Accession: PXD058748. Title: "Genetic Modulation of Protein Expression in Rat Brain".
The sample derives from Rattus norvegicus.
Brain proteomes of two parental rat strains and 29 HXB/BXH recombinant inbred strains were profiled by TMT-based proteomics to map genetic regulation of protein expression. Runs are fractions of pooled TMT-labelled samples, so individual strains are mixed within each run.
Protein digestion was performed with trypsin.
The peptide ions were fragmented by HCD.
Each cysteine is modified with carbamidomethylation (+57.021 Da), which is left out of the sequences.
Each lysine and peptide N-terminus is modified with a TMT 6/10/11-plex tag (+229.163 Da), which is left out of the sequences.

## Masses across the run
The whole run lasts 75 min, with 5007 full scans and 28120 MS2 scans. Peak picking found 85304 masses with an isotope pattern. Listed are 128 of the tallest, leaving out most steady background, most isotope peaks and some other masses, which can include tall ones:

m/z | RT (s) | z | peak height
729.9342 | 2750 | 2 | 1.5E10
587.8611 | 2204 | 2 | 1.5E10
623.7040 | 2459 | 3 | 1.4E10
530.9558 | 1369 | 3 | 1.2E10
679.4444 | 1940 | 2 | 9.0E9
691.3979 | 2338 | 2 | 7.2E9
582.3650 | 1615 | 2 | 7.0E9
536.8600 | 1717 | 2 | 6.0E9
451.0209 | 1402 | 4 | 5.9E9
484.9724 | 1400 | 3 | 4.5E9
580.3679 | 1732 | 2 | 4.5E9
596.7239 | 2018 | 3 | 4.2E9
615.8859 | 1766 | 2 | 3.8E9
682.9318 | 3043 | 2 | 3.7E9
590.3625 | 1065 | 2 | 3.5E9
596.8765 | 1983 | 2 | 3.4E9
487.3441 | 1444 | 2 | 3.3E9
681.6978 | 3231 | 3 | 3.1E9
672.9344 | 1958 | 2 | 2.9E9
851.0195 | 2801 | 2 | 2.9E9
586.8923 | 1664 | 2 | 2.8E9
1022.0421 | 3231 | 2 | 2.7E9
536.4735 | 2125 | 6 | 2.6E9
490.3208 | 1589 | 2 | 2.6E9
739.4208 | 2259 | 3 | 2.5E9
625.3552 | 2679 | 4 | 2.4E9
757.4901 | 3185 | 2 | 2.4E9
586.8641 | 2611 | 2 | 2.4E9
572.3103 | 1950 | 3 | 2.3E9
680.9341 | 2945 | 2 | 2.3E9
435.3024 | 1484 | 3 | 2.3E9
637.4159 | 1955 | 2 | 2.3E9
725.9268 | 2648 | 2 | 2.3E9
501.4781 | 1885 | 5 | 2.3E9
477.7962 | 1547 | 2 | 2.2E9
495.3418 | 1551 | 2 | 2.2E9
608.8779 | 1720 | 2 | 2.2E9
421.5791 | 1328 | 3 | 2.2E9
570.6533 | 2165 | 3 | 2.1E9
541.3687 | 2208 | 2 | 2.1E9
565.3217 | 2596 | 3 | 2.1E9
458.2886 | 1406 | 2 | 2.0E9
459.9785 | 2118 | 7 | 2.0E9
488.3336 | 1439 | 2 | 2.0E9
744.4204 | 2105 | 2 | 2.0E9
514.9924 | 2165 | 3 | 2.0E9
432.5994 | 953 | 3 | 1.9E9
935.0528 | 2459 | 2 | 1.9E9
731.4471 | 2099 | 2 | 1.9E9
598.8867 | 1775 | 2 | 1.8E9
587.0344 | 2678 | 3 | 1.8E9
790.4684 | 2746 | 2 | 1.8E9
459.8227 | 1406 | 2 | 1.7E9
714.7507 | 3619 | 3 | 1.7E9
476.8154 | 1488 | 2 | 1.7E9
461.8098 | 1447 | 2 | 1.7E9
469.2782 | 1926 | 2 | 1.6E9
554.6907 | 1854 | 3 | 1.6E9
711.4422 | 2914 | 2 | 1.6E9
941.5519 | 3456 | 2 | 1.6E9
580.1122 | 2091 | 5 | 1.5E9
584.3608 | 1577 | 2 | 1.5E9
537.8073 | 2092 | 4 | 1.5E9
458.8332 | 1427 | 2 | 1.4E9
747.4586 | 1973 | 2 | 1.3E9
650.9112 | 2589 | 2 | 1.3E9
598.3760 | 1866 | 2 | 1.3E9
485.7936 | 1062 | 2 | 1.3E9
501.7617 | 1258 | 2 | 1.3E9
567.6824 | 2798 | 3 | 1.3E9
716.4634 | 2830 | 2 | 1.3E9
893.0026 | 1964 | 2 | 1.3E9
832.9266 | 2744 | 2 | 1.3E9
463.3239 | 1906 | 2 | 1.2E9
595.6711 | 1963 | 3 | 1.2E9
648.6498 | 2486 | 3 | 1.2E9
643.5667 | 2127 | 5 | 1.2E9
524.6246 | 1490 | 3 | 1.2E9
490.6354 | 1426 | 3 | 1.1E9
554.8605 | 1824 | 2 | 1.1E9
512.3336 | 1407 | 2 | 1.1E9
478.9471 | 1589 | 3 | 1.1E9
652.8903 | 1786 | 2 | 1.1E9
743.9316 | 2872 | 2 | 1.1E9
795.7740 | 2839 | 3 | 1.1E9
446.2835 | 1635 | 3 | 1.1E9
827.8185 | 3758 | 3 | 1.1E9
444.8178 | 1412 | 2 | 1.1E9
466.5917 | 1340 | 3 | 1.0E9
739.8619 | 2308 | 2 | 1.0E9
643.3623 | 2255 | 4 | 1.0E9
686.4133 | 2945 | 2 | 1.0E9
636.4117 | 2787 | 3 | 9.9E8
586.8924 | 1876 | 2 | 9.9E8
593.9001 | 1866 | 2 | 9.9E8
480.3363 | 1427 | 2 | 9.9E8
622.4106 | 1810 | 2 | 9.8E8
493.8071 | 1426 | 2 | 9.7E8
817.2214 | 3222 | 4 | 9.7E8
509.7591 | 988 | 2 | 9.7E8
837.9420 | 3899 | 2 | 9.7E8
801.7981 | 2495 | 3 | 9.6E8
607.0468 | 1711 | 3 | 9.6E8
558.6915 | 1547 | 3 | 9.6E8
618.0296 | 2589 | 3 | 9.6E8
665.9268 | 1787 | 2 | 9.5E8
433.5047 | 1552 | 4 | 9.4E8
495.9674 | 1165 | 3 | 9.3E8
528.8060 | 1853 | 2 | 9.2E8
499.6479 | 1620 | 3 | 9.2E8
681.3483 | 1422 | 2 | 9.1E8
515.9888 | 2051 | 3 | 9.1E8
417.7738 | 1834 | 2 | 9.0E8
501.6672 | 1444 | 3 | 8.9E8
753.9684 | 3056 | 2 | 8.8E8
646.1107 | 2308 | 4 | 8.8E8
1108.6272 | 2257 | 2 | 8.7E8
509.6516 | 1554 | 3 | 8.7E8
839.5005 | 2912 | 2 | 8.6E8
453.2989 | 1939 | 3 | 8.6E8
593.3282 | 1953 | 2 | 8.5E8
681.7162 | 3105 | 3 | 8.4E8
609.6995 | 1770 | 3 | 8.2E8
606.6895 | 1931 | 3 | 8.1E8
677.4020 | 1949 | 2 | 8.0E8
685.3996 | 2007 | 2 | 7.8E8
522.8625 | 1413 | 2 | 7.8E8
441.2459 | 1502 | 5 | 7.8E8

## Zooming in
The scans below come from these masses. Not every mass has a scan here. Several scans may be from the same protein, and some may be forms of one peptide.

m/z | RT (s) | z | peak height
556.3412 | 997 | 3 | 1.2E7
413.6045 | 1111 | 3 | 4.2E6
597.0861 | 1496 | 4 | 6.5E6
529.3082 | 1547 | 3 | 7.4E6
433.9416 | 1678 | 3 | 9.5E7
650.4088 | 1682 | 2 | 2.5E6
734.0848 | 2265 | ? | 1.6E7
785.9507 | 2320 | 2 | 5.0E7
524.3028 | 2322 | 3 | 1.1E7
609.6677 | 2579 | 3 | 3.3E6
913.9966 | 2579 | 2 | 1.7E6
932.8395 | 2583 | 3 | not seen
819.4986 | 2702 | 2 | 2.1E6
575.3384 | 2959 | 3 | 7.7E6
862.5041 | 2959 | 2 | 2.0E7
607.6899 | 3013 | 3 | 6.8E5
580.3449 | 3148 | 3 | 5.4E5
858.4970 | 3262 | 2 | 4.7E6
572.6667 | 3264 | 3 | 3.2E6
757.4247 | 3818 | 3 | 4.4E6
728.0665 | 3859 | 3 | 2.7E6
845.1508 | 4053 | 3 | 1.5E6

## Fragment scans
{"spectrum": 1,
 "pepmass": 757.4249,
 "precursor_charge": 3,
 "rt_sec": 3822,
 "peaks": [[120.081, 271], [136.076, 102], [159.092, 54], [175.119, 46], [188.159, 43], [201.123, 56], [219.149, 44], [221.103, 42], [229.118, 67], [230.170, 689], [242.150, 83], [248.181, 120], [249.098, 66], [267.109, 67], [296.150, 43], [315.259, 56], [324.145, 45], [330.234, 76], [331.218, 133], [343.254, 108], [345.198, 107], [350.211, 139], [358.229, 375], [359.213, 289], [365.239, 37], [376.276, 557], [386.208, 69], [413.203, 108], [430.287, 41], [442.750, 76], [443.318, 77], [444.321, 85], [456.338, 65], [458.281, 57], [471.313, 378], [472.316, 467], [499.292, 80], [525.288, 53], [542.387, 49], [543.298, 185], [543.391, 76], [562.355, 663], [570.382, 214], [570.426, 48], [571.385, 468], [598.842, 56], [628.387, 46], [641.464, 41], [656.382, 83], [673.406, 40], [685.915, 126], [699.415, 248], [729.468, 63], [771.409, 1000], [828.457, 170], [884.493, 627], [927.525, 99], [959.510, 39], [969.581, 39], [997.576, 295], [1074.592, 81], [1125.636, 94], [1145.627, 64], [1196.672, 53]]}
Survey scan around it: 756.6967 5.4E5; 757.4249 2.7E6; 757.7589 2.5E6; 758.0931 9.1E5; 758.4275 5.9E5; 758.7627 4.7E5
Peaks accounted for: 376.276 (y1+), 562.355 (y2+), 699.415 (y3+), 350.211 (y3++), 828.457 (y4+), 927.525 (y5+), 1074.592 (y6+), 1145.627 (y7+), 359.213 (b1+), 543.298 (b3+), 656.382 (b4+), 771.409 (b5+), 884.493 (b6+), 997.576 (b7+), 1125.636 (b8+), 1196.672 (b9+), 525.288 (b3-H2O+), 331.218 (a1+), 628.387 (a4+), 969.581 (a7+), 201.123 (internal-SI), 229.118 (internal-ID), 242.150 (internal-LQ), 249.098 (internal-EH-H2O), 267.109 (internal-EH), 296.150 (internal-HW-CO), 324.145 (internal-HW), 413.203 (internal-PSID), 120.081 (Imm-F), 159.092 (Imm-W), 230.170 (tag ion)
Putative peptide: EPSIDLLQAFVEHWK
Posterior probability: 0.99

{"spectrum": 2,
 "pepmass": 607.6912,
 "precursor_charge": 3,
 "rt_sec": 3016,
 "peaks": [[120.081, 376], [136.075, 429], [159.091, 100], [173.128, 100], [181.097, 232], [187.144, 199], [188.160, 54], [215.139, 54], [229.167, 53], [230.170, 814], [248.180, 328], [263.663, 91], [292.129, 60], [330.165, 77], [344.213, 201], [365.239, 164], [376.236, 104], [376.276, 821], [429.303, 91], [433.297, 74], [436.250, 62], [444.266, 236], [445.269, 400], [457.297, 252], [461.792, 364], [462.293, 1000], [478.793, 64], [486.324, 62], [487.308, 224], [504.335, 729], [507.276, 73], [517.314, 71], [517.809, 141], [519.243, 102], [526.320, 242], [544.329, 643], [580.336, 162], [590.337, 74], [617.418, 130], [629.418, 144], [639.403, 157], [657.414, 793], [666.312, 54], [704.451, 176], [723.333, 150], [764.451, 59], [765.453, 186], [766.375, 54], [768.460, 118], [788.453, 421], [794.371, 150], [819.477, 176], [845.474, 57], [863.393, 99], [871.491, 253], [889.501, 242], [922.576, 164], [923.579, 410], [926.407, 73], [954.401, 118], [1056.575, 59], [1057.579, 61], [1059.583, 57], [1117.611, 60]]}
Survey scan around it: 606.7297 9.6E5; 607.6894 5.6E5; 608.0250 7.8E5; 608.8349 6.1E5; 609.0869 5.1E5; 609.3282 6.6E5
Peaks accounted for: 376.276 (y1+), 504.335 (y2+), 617.418 (y3+), 704.451 (y4+), 819.477 (y5+), 344.213 (b1+), 457.297 (b2+), 544.329 (b3+), 657.414 (b4+), 788.453 (b5+), 889.501 (b6+), 1117.611 (b8+), 486.324 (y2-H2O+), 487.308 (y2-NH3+), 526.320 (b3-H2O+), 639.403 (b4-H2O+), 871.491 (b6-H2O+), 429.303 (a2+), 629.418 (a4+), 187.144 (internal-TL-CO), 215.139 (internal-TL), 330.165 (internal-TLD), 230.170 (tag ion)
Putative peptide: NISLMTLDSLQK
Posterior probability: 0.99

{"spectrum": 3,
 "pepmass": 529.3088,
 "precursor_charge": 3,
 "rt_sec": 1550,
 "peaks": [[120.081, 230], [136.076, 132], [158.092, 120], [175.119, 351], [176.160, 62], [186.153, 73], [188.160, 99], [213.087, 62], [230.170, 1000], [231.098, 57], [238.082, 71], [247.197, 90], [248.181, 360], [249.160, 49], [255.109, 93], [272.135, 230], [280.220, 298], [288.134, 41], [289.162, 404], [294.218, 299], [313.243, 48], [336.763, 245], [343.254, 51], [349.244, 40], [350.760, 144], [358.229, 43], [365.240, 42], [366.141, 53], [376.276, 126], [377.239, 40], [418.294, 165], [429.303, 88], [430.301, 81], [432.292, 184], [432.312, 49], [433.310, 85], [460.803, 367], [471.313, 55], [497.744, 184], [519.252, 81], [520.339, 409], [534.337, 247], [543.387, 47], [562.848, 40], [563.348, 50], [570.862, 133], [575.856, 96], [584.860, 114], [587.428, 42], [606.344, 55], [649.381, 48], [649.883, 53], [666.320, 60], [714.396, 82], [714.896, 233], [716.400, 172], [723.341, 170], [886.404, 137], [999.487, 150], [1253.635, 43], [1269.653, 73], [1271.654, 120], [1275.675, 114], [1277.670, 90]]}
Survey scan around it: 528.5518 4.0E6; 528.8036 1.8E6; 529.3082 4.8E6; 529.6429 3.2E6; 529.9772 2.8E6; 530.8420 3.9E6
Peaks accounted for: 175.119 (y1+), 289.162 (y2+), 519.252 (y4+), 666.320 (y5+), 723.341 (y6+), 886.404 (y7+), 999.487 (y8+), 587.428 (b1+), 294.218 (b1++), 350.760 (b2++), 432.292 (b3++), 460.803 (b4++), 534.337 (b5++), 584.860 (b6++), 649.381 (b7++), 158.092 (y1-NH3+), 272.135 (y2-NH3+), 575.856 (b6-H2O++), 120.081 (Imm-F), 136.076 (Imm-Y), 230.170 (tag ion), 649.883 (b7++ M+1)
Putative peptide: KLYGFTENR
Posterior probability: 0.99

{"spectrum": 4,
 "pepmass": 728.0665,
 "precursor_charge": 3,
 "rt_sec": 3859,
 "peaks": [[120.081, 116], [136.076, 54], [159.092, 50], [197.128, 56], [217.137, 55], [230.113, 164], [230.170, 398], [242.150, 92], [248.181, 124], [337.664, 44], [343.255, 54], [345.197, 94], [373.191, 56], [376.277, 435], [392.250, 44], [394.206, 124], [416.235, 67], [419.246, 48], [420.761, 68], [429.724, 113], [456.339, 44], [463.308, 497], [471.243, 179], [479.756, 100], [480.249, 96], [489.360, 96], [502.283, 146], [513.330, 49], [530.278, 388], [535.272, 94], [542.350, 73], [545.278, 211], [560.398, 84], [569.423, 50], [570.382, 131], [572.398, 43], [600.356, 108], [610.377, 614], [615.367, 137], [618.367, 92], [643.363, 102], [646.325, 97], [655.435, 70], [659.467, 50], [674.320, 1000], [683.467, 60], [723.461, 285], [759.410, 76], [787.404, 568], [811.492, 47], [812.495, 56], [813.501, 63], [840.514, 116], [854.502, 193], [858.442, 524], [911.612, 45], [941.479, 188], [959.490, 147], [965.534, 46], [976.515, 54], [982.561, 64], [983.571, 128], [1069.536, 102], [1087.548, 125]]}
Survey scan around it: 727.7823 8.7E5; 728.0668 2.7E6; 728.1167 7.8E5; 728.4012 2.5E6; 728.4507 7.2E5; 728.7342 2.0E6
Peaks accounted for: 376.277 (y1+), 463.308 (y2+), 610.377 (y3+), 723.461 (y4+), 854.502 (y5+), 982.561 (y6+), 345.197 (b1+), 416.235 (b2+), 545.278 (b3+), 674.320 (b4+), 787.404 (b5+), 858.442 (b6+), 959.490 (b7+), 1087.548 (b8+), 419.246 (y5-NH3++), 965.534 (y6-NH3+), 941.479 (b7-H2O+), 1069.536 (b8-H2O+), 646.325 (a4+), 759.410 (a5+), 230.113 (internal-TQ), 242.150 (internal-QL), 373.191 (internal-LQM), 120.081 (Imm-F), 230.170 (tag ion)
Putative peptide: DAEELATQLQMLFSK
Posterior probability: 0.99

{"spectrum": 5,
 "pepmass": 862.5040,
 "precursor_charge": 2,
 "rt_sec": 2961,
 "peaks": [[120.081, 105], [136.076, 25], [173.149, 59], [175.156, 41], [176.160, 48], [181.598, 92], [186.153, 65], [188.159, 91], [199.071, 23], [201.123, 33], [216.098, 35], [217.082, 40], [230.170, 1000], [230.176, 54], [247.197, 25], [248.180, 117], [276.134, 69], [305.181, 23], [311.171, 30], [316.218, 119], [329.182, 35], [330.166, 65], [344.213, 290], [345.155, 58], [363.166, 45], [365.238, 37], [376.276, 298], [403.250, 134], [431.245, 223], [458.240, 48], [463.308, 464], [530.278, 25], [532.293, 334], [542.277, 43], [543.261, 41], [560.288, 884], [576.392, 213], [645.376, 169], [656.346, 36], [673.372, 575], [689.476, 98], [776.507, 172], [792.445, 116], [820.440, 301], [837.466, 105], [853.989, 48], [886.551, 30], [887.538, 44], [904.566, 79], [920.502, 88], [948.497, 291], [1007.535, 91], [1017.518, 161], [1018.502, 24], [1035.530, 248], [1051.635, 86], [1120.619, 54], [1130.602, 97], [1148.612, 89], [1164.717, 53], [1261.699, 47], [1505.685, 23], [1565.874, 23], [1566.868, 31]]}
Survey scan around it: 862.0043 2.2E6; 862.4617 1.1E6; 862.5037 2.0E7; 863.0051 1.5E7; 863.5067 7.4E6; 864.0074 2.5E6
Peaks accounted for: 376.276 (y1+), 463.308 (y2+), 576.392 (y3+), 689.476 (y4+), 776.507 (y5+), 904.566 (y6+), 1051.635 (y7+), 1164.717 (y8+), 344.213 (b1+), 431.245 (b2+), 560.288 (b3+), 673.372 (b4+), 820.440 (b5+), 948.497 (b6+), 1035.530 (b7+), 1148.612 (b8+), 1261.699 (b9+), 886.551 (y6-H2O+), 887.538 (y6-NH3+), 542.277 (b3-H2O+), 543.261 (b3-NH3+), 656.346 (b4-NH3+), 1017.518 (b7-H2O+), 1018.502 (b7-NH3+), 1130.602 (b8-H2O+), 316.218 (a1+), 403.250 (a2+), 532.293 (a3+), 645.376 (a4+), 792.445 (a5+), 920.502 (a6+), 1007.535 (a7+), 1120.619 (a8+), 853.989 (prec-NH3++), 199.071 (internal-SE-H2O), 201.123 (internal-SL), 216.098 (internal-QS), 217.082 (internal-SE), 276.134 (internal-FQ), 311.171 (internal-QSL-H2O), 329.182 (internal-QSL), 330.166 (internal-SEL), 345.155 (internal-FQS-H2O), 363.166 (internal-FQS), 120.081 (Imm-F), 230.170 (tag ion)
Putative peptide: NSELFQSLISK
Posterior probability: 0.99

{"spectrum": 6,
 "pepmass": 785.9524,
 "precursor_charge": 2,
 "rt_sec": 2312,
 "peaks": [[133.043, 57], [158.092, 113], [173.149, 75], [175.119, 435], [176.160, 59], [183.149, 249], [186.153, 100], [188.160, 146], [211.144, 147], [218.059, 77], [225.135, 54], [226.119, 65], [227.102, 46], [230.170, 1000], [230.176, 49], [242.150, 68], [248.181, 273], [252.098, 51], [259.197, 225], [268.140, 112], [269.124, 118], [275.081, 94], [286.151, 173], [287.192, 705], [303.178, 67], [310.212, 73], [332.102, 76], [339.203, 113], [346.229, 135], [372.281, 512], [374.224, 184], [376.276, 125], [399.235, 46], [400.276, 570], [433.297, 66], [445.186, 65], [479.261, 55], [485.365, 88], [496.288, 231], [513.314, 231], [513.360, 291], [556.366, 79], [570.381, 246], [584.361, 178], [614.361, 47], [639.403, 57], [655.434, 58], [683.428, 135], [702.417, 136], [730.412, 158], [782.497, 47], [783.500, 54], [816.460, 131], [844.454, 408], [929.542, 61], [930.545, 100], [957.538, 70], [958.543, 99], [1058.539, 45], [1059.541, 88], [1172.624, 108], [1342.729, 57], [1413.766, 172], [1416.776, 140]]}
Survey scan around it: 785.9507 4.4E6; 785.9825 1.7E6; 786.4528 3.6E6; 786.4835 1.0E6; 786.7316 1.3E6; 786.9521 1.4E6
Peaks accounted for: 175.119 (y1+), 303.178 (y2+), 513.314 (y4+), 614.361 (y5+), 1058.539 (y9+), 287.192 (b1+), 400.276 (b2+), 513.360 (b3+), 570.381 (b4+), 730.412 (b5+), 844.454 (b6+), 957.538 (b7+), 158.092 (y1-NH3+), 286.151 (y2-NH3+), 399.235 (y3-NH3+), 496.288 (y4-NH3+), 259.197 (a1+), 372.281 (a2+), 485.365 (a3+), 702.417 (a5+), 816.460 (a6+), 929.542 (a7+), 183.149 (internal-PL-CO), 211.144 (internal-PL), 218.059 (internal-GC), 242.150 (internal-LQ), 275.081 (internal-CN), 332.102 (internal-GCN), 339.203 (internal-PLQ), 445.186 (internal-LGCN), 133.043 (Imm-C(cam)), 230.170 (tag ion)
Putative peptide: GLLGCNITPLQR
Posterior probability: 0.99

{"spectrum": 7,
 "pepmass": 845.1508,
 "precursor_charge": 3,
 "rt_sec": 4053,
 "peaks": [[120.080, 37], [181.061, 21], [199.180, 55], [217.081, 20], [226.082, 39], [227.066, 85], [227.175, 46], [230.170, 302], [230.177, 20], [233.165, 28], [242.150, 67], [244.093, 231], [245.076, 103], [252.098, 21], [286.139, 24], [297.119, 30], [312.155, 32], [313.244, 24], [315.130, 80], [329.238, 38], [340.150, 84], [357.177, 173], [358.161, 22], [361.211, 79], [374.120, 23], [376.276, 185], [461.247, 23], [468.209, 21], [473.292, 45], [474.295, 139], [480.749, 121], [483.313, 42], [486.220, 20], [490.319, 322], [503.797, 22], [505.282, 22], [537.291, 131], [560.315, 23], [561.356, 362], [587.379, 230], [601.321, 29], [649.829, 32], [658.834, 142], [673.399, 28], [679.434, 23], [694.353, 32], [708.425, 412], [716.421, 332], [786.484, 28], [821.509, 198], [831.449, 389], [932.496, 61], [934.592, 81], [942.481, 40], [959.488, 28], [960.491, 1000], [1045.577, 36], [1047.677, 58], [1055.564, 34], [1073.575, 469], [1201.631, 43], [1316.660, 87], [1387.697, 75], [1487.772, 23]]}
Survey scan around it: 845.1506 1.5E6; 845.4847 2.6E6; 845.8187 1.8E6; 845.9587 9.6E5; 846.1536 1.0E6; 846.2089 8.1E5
Peaks accounted for: 376.276 (y1+), 490.319 (y2+), 561.356 (y3+), 708.425 (y4+), 821.509 (y5+), 934.592 (y6+), 1047.677 (y7+), 361.211 (b1+), 474.295 (b2+), 587.379 (b3+), 716.421 (b4+), 831.449 (b5+), 960.491 (b6+), 1073.575 (b7+), 1201.631 (b8+), 1316.660 (b9+), 1387.697 (b10+), 473.292 (y2-NH3+), 942.481 (b6-H2O+), 1055.564 (b7-H2O+), 932.496 (a6+), 1045.577 (a7+), 199.180 (internal-LL-CO), 217.081 (internal-ED-CO), 227.066 (internal-ED-H2O), 227.175 (internal-LL), 242.150 (internal-LQ), 244.093 (internal-QD), 245.076 (internal-ED), 286.139 (internal-DAV), 315.130 (internal-QDA), 340.150 (internal-LED-H2O), 357.177 (internal-LQD), 358.161 (internal-LED), 374.120 (internal-EDE), 486.220 (internal-DELQ), 120.080 (Imm-F), 230.170 (tag ion)
Putative peptide: MLLEDELQDAVLLLFANK
Posterior probability: 0.99

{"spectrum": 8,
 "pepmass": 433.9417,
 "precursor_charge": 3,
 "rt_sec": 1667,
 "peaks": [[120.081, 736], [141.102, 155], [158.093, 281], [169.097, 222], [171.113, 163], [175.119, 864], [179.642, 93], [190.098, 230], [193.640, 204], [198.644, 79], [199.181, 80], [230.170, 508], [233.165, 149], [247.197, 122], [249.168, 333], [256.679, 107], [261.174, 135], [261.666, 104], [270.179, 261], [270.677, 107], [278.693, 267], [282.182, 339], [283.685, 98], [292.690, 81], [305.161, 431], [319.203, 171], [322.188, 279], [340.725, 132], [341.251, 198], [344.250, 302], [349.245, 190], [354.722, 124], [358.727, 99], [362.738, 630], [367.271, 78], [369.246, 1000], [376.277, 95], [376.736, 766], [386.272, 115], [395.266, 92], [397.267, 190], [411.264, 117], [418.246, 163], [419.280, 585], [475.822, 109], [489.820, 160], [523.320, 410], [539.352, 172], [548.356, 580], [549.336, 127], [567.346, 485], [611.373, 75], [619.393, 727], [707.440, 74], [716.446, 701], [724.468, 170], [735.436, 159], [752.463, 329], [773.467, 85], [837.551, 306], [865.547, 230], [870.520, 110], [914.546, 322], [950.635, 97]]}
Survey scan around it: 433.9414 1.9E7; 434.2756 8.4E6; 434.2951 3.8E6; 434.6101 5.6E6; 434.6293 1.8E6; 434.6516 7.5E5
Peaks accounted for: 175.119 (y1+), 322.188 (y2+), 548.356 (y4+), 619.393 (y5+), 716.446 (y6+), 358.727 (y6++), 914.546 (y8+), 386.272 (b1+), 193.640 (b1++), 292.690 (b3++), 752.463 (b5+), 376.736 (b5++), 865.547 (b6+), 489.820 (b7++), 158.093 (y1-NH3+), 305.161 (y2-NH3+), 418.246 (y3-NH3+), 567.346 (b3-NH3+), 283.685 (b3-H2O++), 735.436 (b5-NH3+), 724.468 (a5+), 837.551 (a6+), 141.102 (internal-PA-CO), 169.097 (internal-PA), 282.182 (internal-PAL), 395.266 (internal-PALL), 120.081 (Imm-F), 230.170 (tag ion)
Putative peptide: RPTPALLFR
Posterior probability: 0.99

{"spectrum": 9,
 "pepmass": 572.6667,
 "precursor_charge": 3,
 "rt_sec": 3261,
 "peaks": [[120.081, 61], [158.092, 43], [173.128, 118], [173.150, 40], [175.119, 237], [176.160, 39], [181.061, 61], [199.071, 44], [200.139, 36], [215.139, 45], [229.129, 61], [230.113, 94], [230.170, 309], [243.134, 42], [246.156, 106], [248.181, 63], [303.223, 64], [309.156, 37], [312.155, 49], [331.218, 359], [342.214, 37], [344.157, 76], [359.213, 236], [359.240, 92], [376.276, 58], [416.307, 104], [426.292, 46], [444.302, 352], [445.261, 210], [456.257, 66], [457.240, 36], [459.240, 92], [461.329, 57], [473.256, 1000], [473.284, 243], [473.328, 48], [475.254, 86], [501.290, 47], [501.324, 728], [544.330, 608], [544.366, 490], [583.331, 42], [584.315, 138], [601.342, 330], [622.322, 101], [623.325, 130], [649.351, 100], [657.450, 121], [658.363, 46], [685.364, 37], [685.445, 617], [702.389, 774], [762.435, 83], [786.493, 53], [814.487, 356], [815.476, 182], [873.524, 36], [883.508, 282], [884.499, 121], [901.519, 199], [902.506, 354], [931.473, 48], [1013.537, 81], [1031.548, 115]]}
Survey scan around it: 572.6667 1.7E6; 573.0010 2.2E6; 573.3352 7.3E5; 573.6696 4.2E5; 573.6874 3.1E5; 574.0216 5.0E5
Peaks accounted for: 175.119 (y1+), 246.156 (y2+), 359.240 (y3+), 473.284 (y4+), 601.342 (y5+), 702.389 (y6+), 815.476 (y7+), 902.506 (y8+), 1031.548 (y9+), 331.218 (b1+), 444.302 (b2+), 501.324 (b3+), 685.445 (b5+), 814.487 (b6+), 901.519 (b7+), 158.092 (y1-NH3+), 229.129 (y2-NH3+), 342.214 (y3-NH3+), 456.257 (y4-NH3+), 584.315 (y5-NH3+), 685.364 (y6-NH3+), 884.499 (y8-H2O+), 1013.537 (y9-H2O+), 426.292 (b2-H2O+), 883.508 (b7-H2O+), 303.223 (a1+), 416.307 (a2+), 473.328 (a3+), 657.450 (a5+), 786.493 (a6+), 873.524 (a7+), 215.139 (internal-LT), 230.113 (internal-TQ), 243.134 (internal-LE), 344.157 (internal-TQN), 457.240 (internal-LTQN), 230.170 (tag ion)
Putative peptide: TLGALESLTQNLAR
Posterior probability: 0.99

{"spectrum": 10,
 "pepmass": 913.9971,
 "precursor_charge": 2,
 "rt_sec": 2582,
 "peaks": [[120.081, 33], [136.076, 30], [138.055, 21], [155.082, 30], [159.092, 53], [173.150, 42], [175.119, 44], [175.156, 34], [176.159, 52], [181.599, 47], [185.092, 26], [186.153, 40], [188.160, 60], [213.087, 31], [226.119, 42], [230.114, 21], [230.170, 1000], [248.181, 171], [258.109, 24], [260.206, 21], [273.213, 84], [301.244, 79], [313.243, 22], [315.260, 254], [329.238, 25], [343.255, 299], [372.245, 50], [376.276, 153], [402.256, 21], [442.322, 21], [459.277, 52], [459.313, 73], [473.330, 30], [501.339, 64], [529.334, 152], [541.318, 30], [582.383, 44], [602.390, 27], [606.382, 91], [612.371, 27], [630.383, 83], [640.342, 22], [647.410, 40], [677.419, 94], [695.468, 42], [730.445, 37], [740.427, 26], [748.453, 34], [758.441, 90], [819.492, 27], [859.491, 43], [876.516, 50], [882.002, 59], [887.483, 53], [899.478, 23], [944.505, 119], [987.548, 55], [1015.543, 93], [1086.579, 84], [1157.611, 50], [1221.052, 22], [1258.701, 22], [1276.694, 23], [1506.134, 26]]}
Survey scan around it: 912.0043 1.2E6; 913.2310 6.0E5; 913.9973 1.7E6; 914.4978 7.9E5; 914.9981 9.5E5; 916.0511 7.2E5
Peaks accounted for: 376.276 (y1+), 343.255 (b1+), 529.334 (b2+), 630.383 (b3+), 758.441 (b4+), 887.483 (b5+), 944.505 (b6+), 1015.543 (b7+), 1086.579 (b8+), 1157.611 (b9+), 459.313 (y2-CH4SO+), 606.382 (y3-CH4SO+), 677.419 (y4-CH4SO+), 748.453 (y5-CH4SO+), 819.492 (y6-CH4SO+), 876.516 (y7-CH4SO+), 612.371 (b3-H2O+), 740.427 (b4-H2O+), 315.260 (a1+), 501.339 (a2+), 602.390 (a3+), 730.445 (a4+), 859.491 (a5+), 987.548 (a7+), 882.002 (prec-CH4SO++), 258.109 (internal-EGA), 120.081 (Imm-F), 159.092 (Imm-W), 230.170 (tag ion)
Putative peptide: LWTQEGAAAFM(ox)K
Posterior probability: 0.99

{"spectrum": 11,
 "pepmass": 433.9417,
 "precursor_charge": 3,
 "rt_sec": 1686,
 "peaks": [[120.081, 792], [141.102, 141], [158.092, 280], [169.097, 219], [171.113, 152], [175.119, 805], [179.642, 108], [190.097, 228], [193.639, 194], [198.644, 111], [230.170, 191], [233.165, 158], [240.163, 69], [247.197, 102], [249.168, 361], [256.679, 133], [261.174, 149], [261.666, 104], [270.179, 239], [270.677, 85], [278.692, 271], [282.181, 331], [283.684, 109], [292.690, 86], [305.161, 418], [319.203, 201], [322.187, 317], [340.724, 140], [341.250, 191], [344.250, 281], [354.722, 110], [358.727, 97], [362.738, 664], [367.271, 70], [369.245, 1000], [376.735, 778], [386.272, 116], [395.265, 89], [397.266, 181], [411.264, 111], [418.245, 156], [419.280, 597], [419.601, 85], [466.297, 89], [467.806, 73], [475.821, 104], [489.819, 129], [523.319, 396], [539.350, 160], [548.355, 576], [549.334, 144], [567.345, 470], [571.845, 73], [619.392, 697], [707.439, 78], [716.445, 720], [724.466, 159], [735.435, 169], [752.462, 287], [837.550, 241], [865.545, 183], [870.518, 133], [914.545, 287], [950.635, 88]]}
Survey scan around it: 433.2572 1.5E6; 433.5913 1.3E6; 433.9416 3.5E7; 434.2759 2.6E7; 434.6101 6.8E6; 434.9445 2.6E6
Same precursor as scan 8 and at about the same time. The peaks in common include scan 8's b7++, y1+, y2+, y4+, y5+, y6+, y6++ and y8+.
Peaks accounted for: 175.119 (y1+), 322.187 (y2+), 548.355 (y4+), 619.392 (y5+), 716.445 (y6+), 358.727 (y6++), 914.545 (y8+), 386.272 (b1+), 193.639 (b1++), 292.690 (b3++), 752.462 (b5+), 376.735 (b5++), 865.545 (b6+), 489.819 (b7++), 158.092 (y1-NH3+), 305.161 (y2-NH3+), 418.245 (y3-NH3+), 466.297 (b2-NH3+), 567.345 (b3-NH3+), 283.684 (b3-H2O++), 735.435 (b5-NH3+), 724.466 (a5+), 837.550 (a6+), 141.102 (internal-PA-CO), 169.097 (internal-PA), 282.181 (internal-PAL), 395.265 (internal-PALL), 120.081 (Imm-F), 230.170 (tag ion)
Putative peptide: RPTPALLFR
Posterior probability: 0.99

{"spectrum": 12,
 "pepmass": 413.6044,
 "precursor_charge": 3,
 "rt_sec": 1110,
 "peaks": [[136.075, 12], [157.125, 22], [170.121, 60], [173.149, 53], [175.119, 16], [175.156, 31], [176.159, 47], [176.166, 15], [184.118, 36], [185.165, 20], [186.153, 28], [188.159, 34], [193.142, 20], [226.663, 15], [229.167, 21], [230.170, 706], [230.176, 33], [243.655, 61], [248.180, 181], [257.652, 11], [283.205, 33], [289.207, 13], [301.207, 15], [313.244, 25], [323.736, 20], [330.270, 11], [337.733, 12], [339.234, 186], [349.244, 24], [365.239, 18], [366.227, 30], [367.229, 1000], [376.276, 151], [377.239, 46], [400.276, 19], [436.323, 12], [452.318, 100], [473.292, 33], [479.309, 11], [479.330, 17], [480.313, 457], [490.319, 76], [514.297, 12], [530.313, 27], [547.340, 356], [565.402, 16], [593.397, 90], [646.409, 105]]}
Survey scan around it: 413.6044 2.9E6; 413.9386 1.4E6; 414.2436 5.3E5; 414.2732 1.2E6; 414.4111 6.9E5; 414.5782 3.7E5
Peaks accounted for: 376.276 (y1+), 490.319 (y2+), 547.340 (y3+), 646.409 (y4+), 367.229 (b1+), 184.118 (b1++), 480.313 (b2+), 593.397 (b3+), 473.292 (y2-NH3+), 530.313 (y3-NH3+), 337.733 (b4-H2O++), 339.234 (a1+), 452.318 (a2+), 565.402 (a3+), 230.170 (tag ion)
Putative peptide: HILVGNK
Posterior probability: 0.99

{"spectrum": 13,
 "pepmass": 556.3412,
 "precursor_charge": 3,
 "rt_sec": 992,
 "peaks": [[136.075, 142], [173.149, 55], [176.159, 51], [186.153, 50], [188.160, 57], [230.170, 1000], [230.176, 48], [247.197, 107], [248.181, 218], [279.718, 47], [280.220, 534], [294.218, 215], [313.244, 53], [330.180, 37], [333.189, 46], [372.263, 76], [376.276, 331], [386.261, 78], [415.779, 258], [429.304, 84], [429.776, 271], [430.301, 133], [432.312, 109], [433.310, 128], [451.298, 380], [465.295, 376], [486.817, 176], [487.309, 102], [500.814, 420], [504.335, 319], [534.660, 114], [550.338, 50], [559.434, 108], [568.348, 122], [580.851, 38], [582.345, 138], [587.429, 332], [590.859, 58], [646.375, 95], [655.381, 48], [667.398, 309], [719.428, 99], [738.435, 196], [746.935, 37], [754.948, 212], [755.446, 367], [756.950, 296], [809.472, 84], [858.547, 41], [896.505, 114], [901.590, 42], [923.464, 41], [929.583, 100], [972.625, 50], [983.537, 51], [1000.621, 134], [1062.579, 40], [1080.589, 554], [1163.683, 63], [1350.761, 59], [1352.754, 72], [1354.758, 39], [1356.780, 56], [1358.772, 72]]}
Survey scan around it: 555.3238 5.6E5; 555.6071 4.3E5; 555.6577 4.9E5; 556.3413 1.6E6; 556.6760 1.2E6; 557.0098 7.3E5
Peaks accounted for: 376.276 (y1+), 504.335 (y2+), 667.398 (y3+), 738.435 (y4+), 809.472 (y5+), 896.505 (y6+), 983.537 (y7+), 1080.589 (y8+), 587.429 (b1+), 294.218 (b1++), 386.261 (b3++), 858.547 (b4+), 429.776 (b4++), 929.583 (b5+), 465.295 (b5++), 1000.621 (b6+), 500.814 (b6++), 1163.683 (b7+), 582.345 (b7++), 646.375 (b8++), 487.309 (y2-NH3+), 1062.579 (y8-H2O+), 559.434 (a1+), 901.590 (a5+), 972.625 (a6+), 550.338 (prec-H2O+++), 136.075 (Imm-Y), 230.170 (tag ion)
Putative peptide: KPSSAAYQK
Posterior probability: 0.99

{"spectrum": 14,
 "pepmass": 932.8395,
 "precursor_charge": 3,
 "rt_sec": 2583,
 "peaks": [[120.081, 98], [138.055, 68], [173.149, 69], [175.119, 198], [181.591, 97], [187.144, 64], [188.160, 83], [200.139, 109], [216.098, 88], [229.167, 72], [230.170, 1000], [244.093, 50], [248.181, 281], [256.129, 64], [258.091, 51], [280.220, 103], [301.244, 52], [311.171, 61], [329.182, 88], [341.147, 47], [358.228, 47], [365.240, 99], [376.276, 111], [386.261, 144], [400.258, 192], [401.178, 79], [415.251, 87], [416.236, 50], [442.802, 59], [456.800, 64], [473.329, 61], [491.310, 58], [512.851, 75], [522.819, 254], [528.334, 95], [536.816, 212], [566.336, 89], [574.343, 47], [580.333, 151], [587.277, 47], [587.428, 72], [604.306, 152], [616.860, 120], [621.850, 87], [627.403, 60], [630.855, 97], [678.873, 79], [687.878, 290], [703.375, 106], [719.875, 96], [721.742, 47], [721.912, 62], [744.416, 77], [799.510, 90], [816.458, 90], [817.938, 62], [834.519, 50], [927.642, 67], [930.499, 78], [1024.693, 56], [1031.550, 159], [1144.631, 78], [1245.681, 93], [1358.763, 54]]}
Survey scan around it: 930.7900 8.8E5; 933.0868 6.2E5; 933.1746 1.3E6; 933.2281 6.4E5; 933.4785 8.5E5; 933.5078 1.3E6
Peaks accounted for: 175.119 (y1+), 604.306 (y5+), 703.375 (y6+), 816.458 (y7+), 930.499 (y8+), 1031.550 (y9+), 1144.631 (y10+), 1245.681 (y11+), 1358.763 (y12+), 587.428 (b1+), 719.875 (b8++), 401.178 (y3-NH3+), 587.277 (y5-NH3+), 799.510 (b3-CH4SO+), 817.938 (b10-H2O++), 230.170 (tag ion)
Putative peptide: KM(ox)ELCSTNITLTNLVSVNER
Posterior probability: 0.99

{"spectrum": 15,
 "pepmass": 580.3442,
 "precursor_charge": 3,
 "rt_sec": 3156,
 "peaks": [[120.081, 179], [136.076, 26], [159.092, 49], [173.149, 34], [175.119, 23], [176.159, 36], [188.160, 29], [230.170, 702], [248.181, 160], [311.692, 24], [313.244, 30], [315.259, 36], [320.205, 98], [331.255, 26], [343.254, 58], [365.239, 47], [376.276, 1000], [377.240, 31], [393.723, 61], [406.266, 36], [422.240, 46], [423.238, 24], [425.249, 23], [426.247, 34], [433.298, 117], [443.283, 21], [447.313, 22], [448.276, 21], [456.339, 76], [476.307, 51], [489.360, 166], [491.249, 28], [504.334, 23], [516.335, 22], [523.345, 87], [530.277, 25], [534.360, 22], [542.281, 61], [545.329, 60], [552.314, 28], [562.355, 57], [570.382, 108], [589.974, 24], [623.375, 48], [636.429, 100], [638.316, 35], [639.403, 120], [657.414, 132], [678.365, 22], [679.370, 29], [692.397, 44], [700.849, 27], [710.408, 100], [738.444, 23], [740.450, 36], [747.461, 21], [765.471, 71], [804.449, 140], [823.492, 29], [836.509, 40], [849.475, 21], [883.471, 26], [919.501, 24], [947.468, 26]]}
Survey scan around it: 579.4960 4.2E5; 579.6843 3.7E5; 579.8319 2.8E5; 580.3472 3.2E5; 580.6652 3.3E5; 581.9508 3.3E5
Peaks accounted for: 376.276 (y1+), 489.360 (y2+), 636.429 (y3+), 765.471 (y4+), 836.509 (y5+), 343.254 (b1+), 456.339 (b2+), 570.382 (b3+), 657.414 (b4+), 804.449 (b5+), 747.461 (y4-H2O+), 639.403 (b4-H2O+), 740.450 (b5-CH4SO+), 315.259 (a1+), 120.081 (Imm-F), 230.170 (tag ion)
Putative peptide: LINSM(ox)VAEFLK
Posterior probability: 0.99

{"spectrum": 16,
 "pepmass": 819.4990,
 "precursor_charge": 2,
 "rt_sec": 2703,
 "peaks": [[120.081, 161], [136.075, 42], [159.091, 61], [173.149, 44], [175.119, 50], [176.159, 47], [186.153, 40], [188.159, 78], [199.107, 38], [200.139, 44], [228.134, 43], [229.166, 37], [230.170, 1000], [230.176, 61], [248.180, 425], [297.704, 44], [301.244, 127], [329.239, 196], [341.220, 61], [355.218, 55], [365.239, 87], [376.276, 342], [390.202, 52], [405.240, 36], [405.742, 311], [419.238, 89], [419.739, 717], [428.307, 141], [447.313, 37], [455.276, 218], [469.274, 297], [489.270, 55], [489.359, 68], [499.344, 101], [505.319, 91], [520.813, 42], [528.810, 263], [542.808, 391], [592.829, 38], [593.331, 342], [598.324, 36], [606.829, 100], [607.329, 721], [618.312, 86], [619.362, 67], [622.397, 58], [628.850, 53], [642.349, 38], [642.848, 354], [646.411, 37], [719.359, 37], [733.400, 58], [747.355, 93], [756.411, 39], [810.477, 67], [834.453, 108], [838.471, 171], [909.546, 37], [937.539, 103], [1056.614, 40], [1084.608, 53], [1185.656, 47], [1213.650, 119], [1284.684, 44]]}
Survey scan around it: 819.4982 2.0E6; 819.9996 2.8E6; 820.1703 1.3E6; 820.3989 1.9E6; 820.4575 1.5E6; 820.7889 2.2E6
Peaks accounted for: 376.276 (y1+), 489.359 (y2+), 329.239 (b1+), 428.307 (b2+), 499.344 (b3+), 646.411 (b4+), 301.244 (a1+), 120.081 (Imm-F), 230.170 (tag ion)
Putative peptide: VVAFSSVTELK
Posterior probability: 0.90

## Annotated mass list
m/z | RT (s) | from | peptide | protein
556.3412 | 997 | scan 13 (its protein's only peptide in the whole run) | KPSSAAYQK | Sdc2 (rests on one peptide)
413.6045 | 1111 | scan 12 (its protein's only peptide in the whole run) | HILVGNK | Osbpl1a (rests on one peptide)
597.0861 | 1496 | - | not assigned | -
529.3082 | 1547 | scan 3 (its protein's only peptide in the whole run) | KLYGFTENR | Mrpl44 (rests on one peptide)
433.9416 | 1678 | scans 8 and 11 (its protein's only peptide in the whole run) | RPTPALLFR | Ppp1r1b (rests on one peptide)
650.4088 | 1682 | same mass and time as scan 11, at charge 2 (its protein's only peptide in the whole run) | RPTPALLFR | Ppp1r1b (rests on one peptide)
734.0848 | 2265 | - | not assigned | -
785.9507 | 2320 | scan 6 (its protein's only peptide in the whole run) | GLLGCNITPLQR | Psmd9 (rests on one peptide)
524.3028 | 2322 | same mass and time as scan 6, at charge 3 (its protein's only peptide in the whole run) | GLLGCNITPLQR | Psmd9 (rests on one peptide)
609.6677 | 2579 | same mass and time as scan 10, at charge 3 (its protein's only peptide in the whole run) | LWTQEGAAAFM(ox)K | Slc25a18 (rests on one peptide)
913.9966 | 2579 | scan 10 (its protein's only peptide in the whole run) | LWTQEGAAAFM(ox)K | Slc25a18 (rests on one peptide)
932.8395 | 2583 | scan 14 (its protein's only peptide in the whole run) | KM(ox)ELCSTNITLTNLVSVNER | Prelid3a (rests on one peptide)
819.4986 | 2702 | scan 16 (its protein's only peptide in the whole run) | VVAFSSVTELK | Pfkl (rests on one peptide)
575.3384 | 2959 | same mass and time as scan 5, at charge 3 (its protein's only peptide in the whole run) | NSELFQSLISK | Kctd8 (rests on one peptide)
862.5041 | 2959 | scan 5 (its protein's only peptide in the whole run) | NSELFQSLISK | Kctd8 (rests on one peptide)
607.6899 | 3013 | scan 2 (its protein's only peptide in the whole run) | NISLMTLDSLQK | Cyp4f5 (or a close relative) (rests on one peptide)
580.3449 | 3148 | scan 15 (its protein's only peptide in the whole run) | LINSM(ox)VAEFLK | Cap2 (rests on one peptide)
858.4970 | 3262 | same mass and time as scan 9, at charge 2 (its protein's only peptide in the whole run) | TLGALESLTQNLAR | Matrilin-4 (A6JX79) (rests on one peptide)
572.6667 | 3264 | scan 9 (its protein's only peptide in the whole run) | TLGALESLTQNLAR | Matrilin-4 (A6JX79) (rests on one peptide)
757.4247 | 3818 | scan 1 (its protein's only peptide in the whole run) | EPSIDLLQAFVEHWK | Fhip2b (rests on one peptide)
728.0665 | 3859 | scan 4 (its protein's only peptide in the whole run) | DAEELATQLQMLFSK | Alg1 (rests on one peptide)
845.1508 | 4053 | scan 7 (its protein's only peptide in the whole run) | MLLEDELQDAVLLLFANK | Arf4 (rests on one peptide)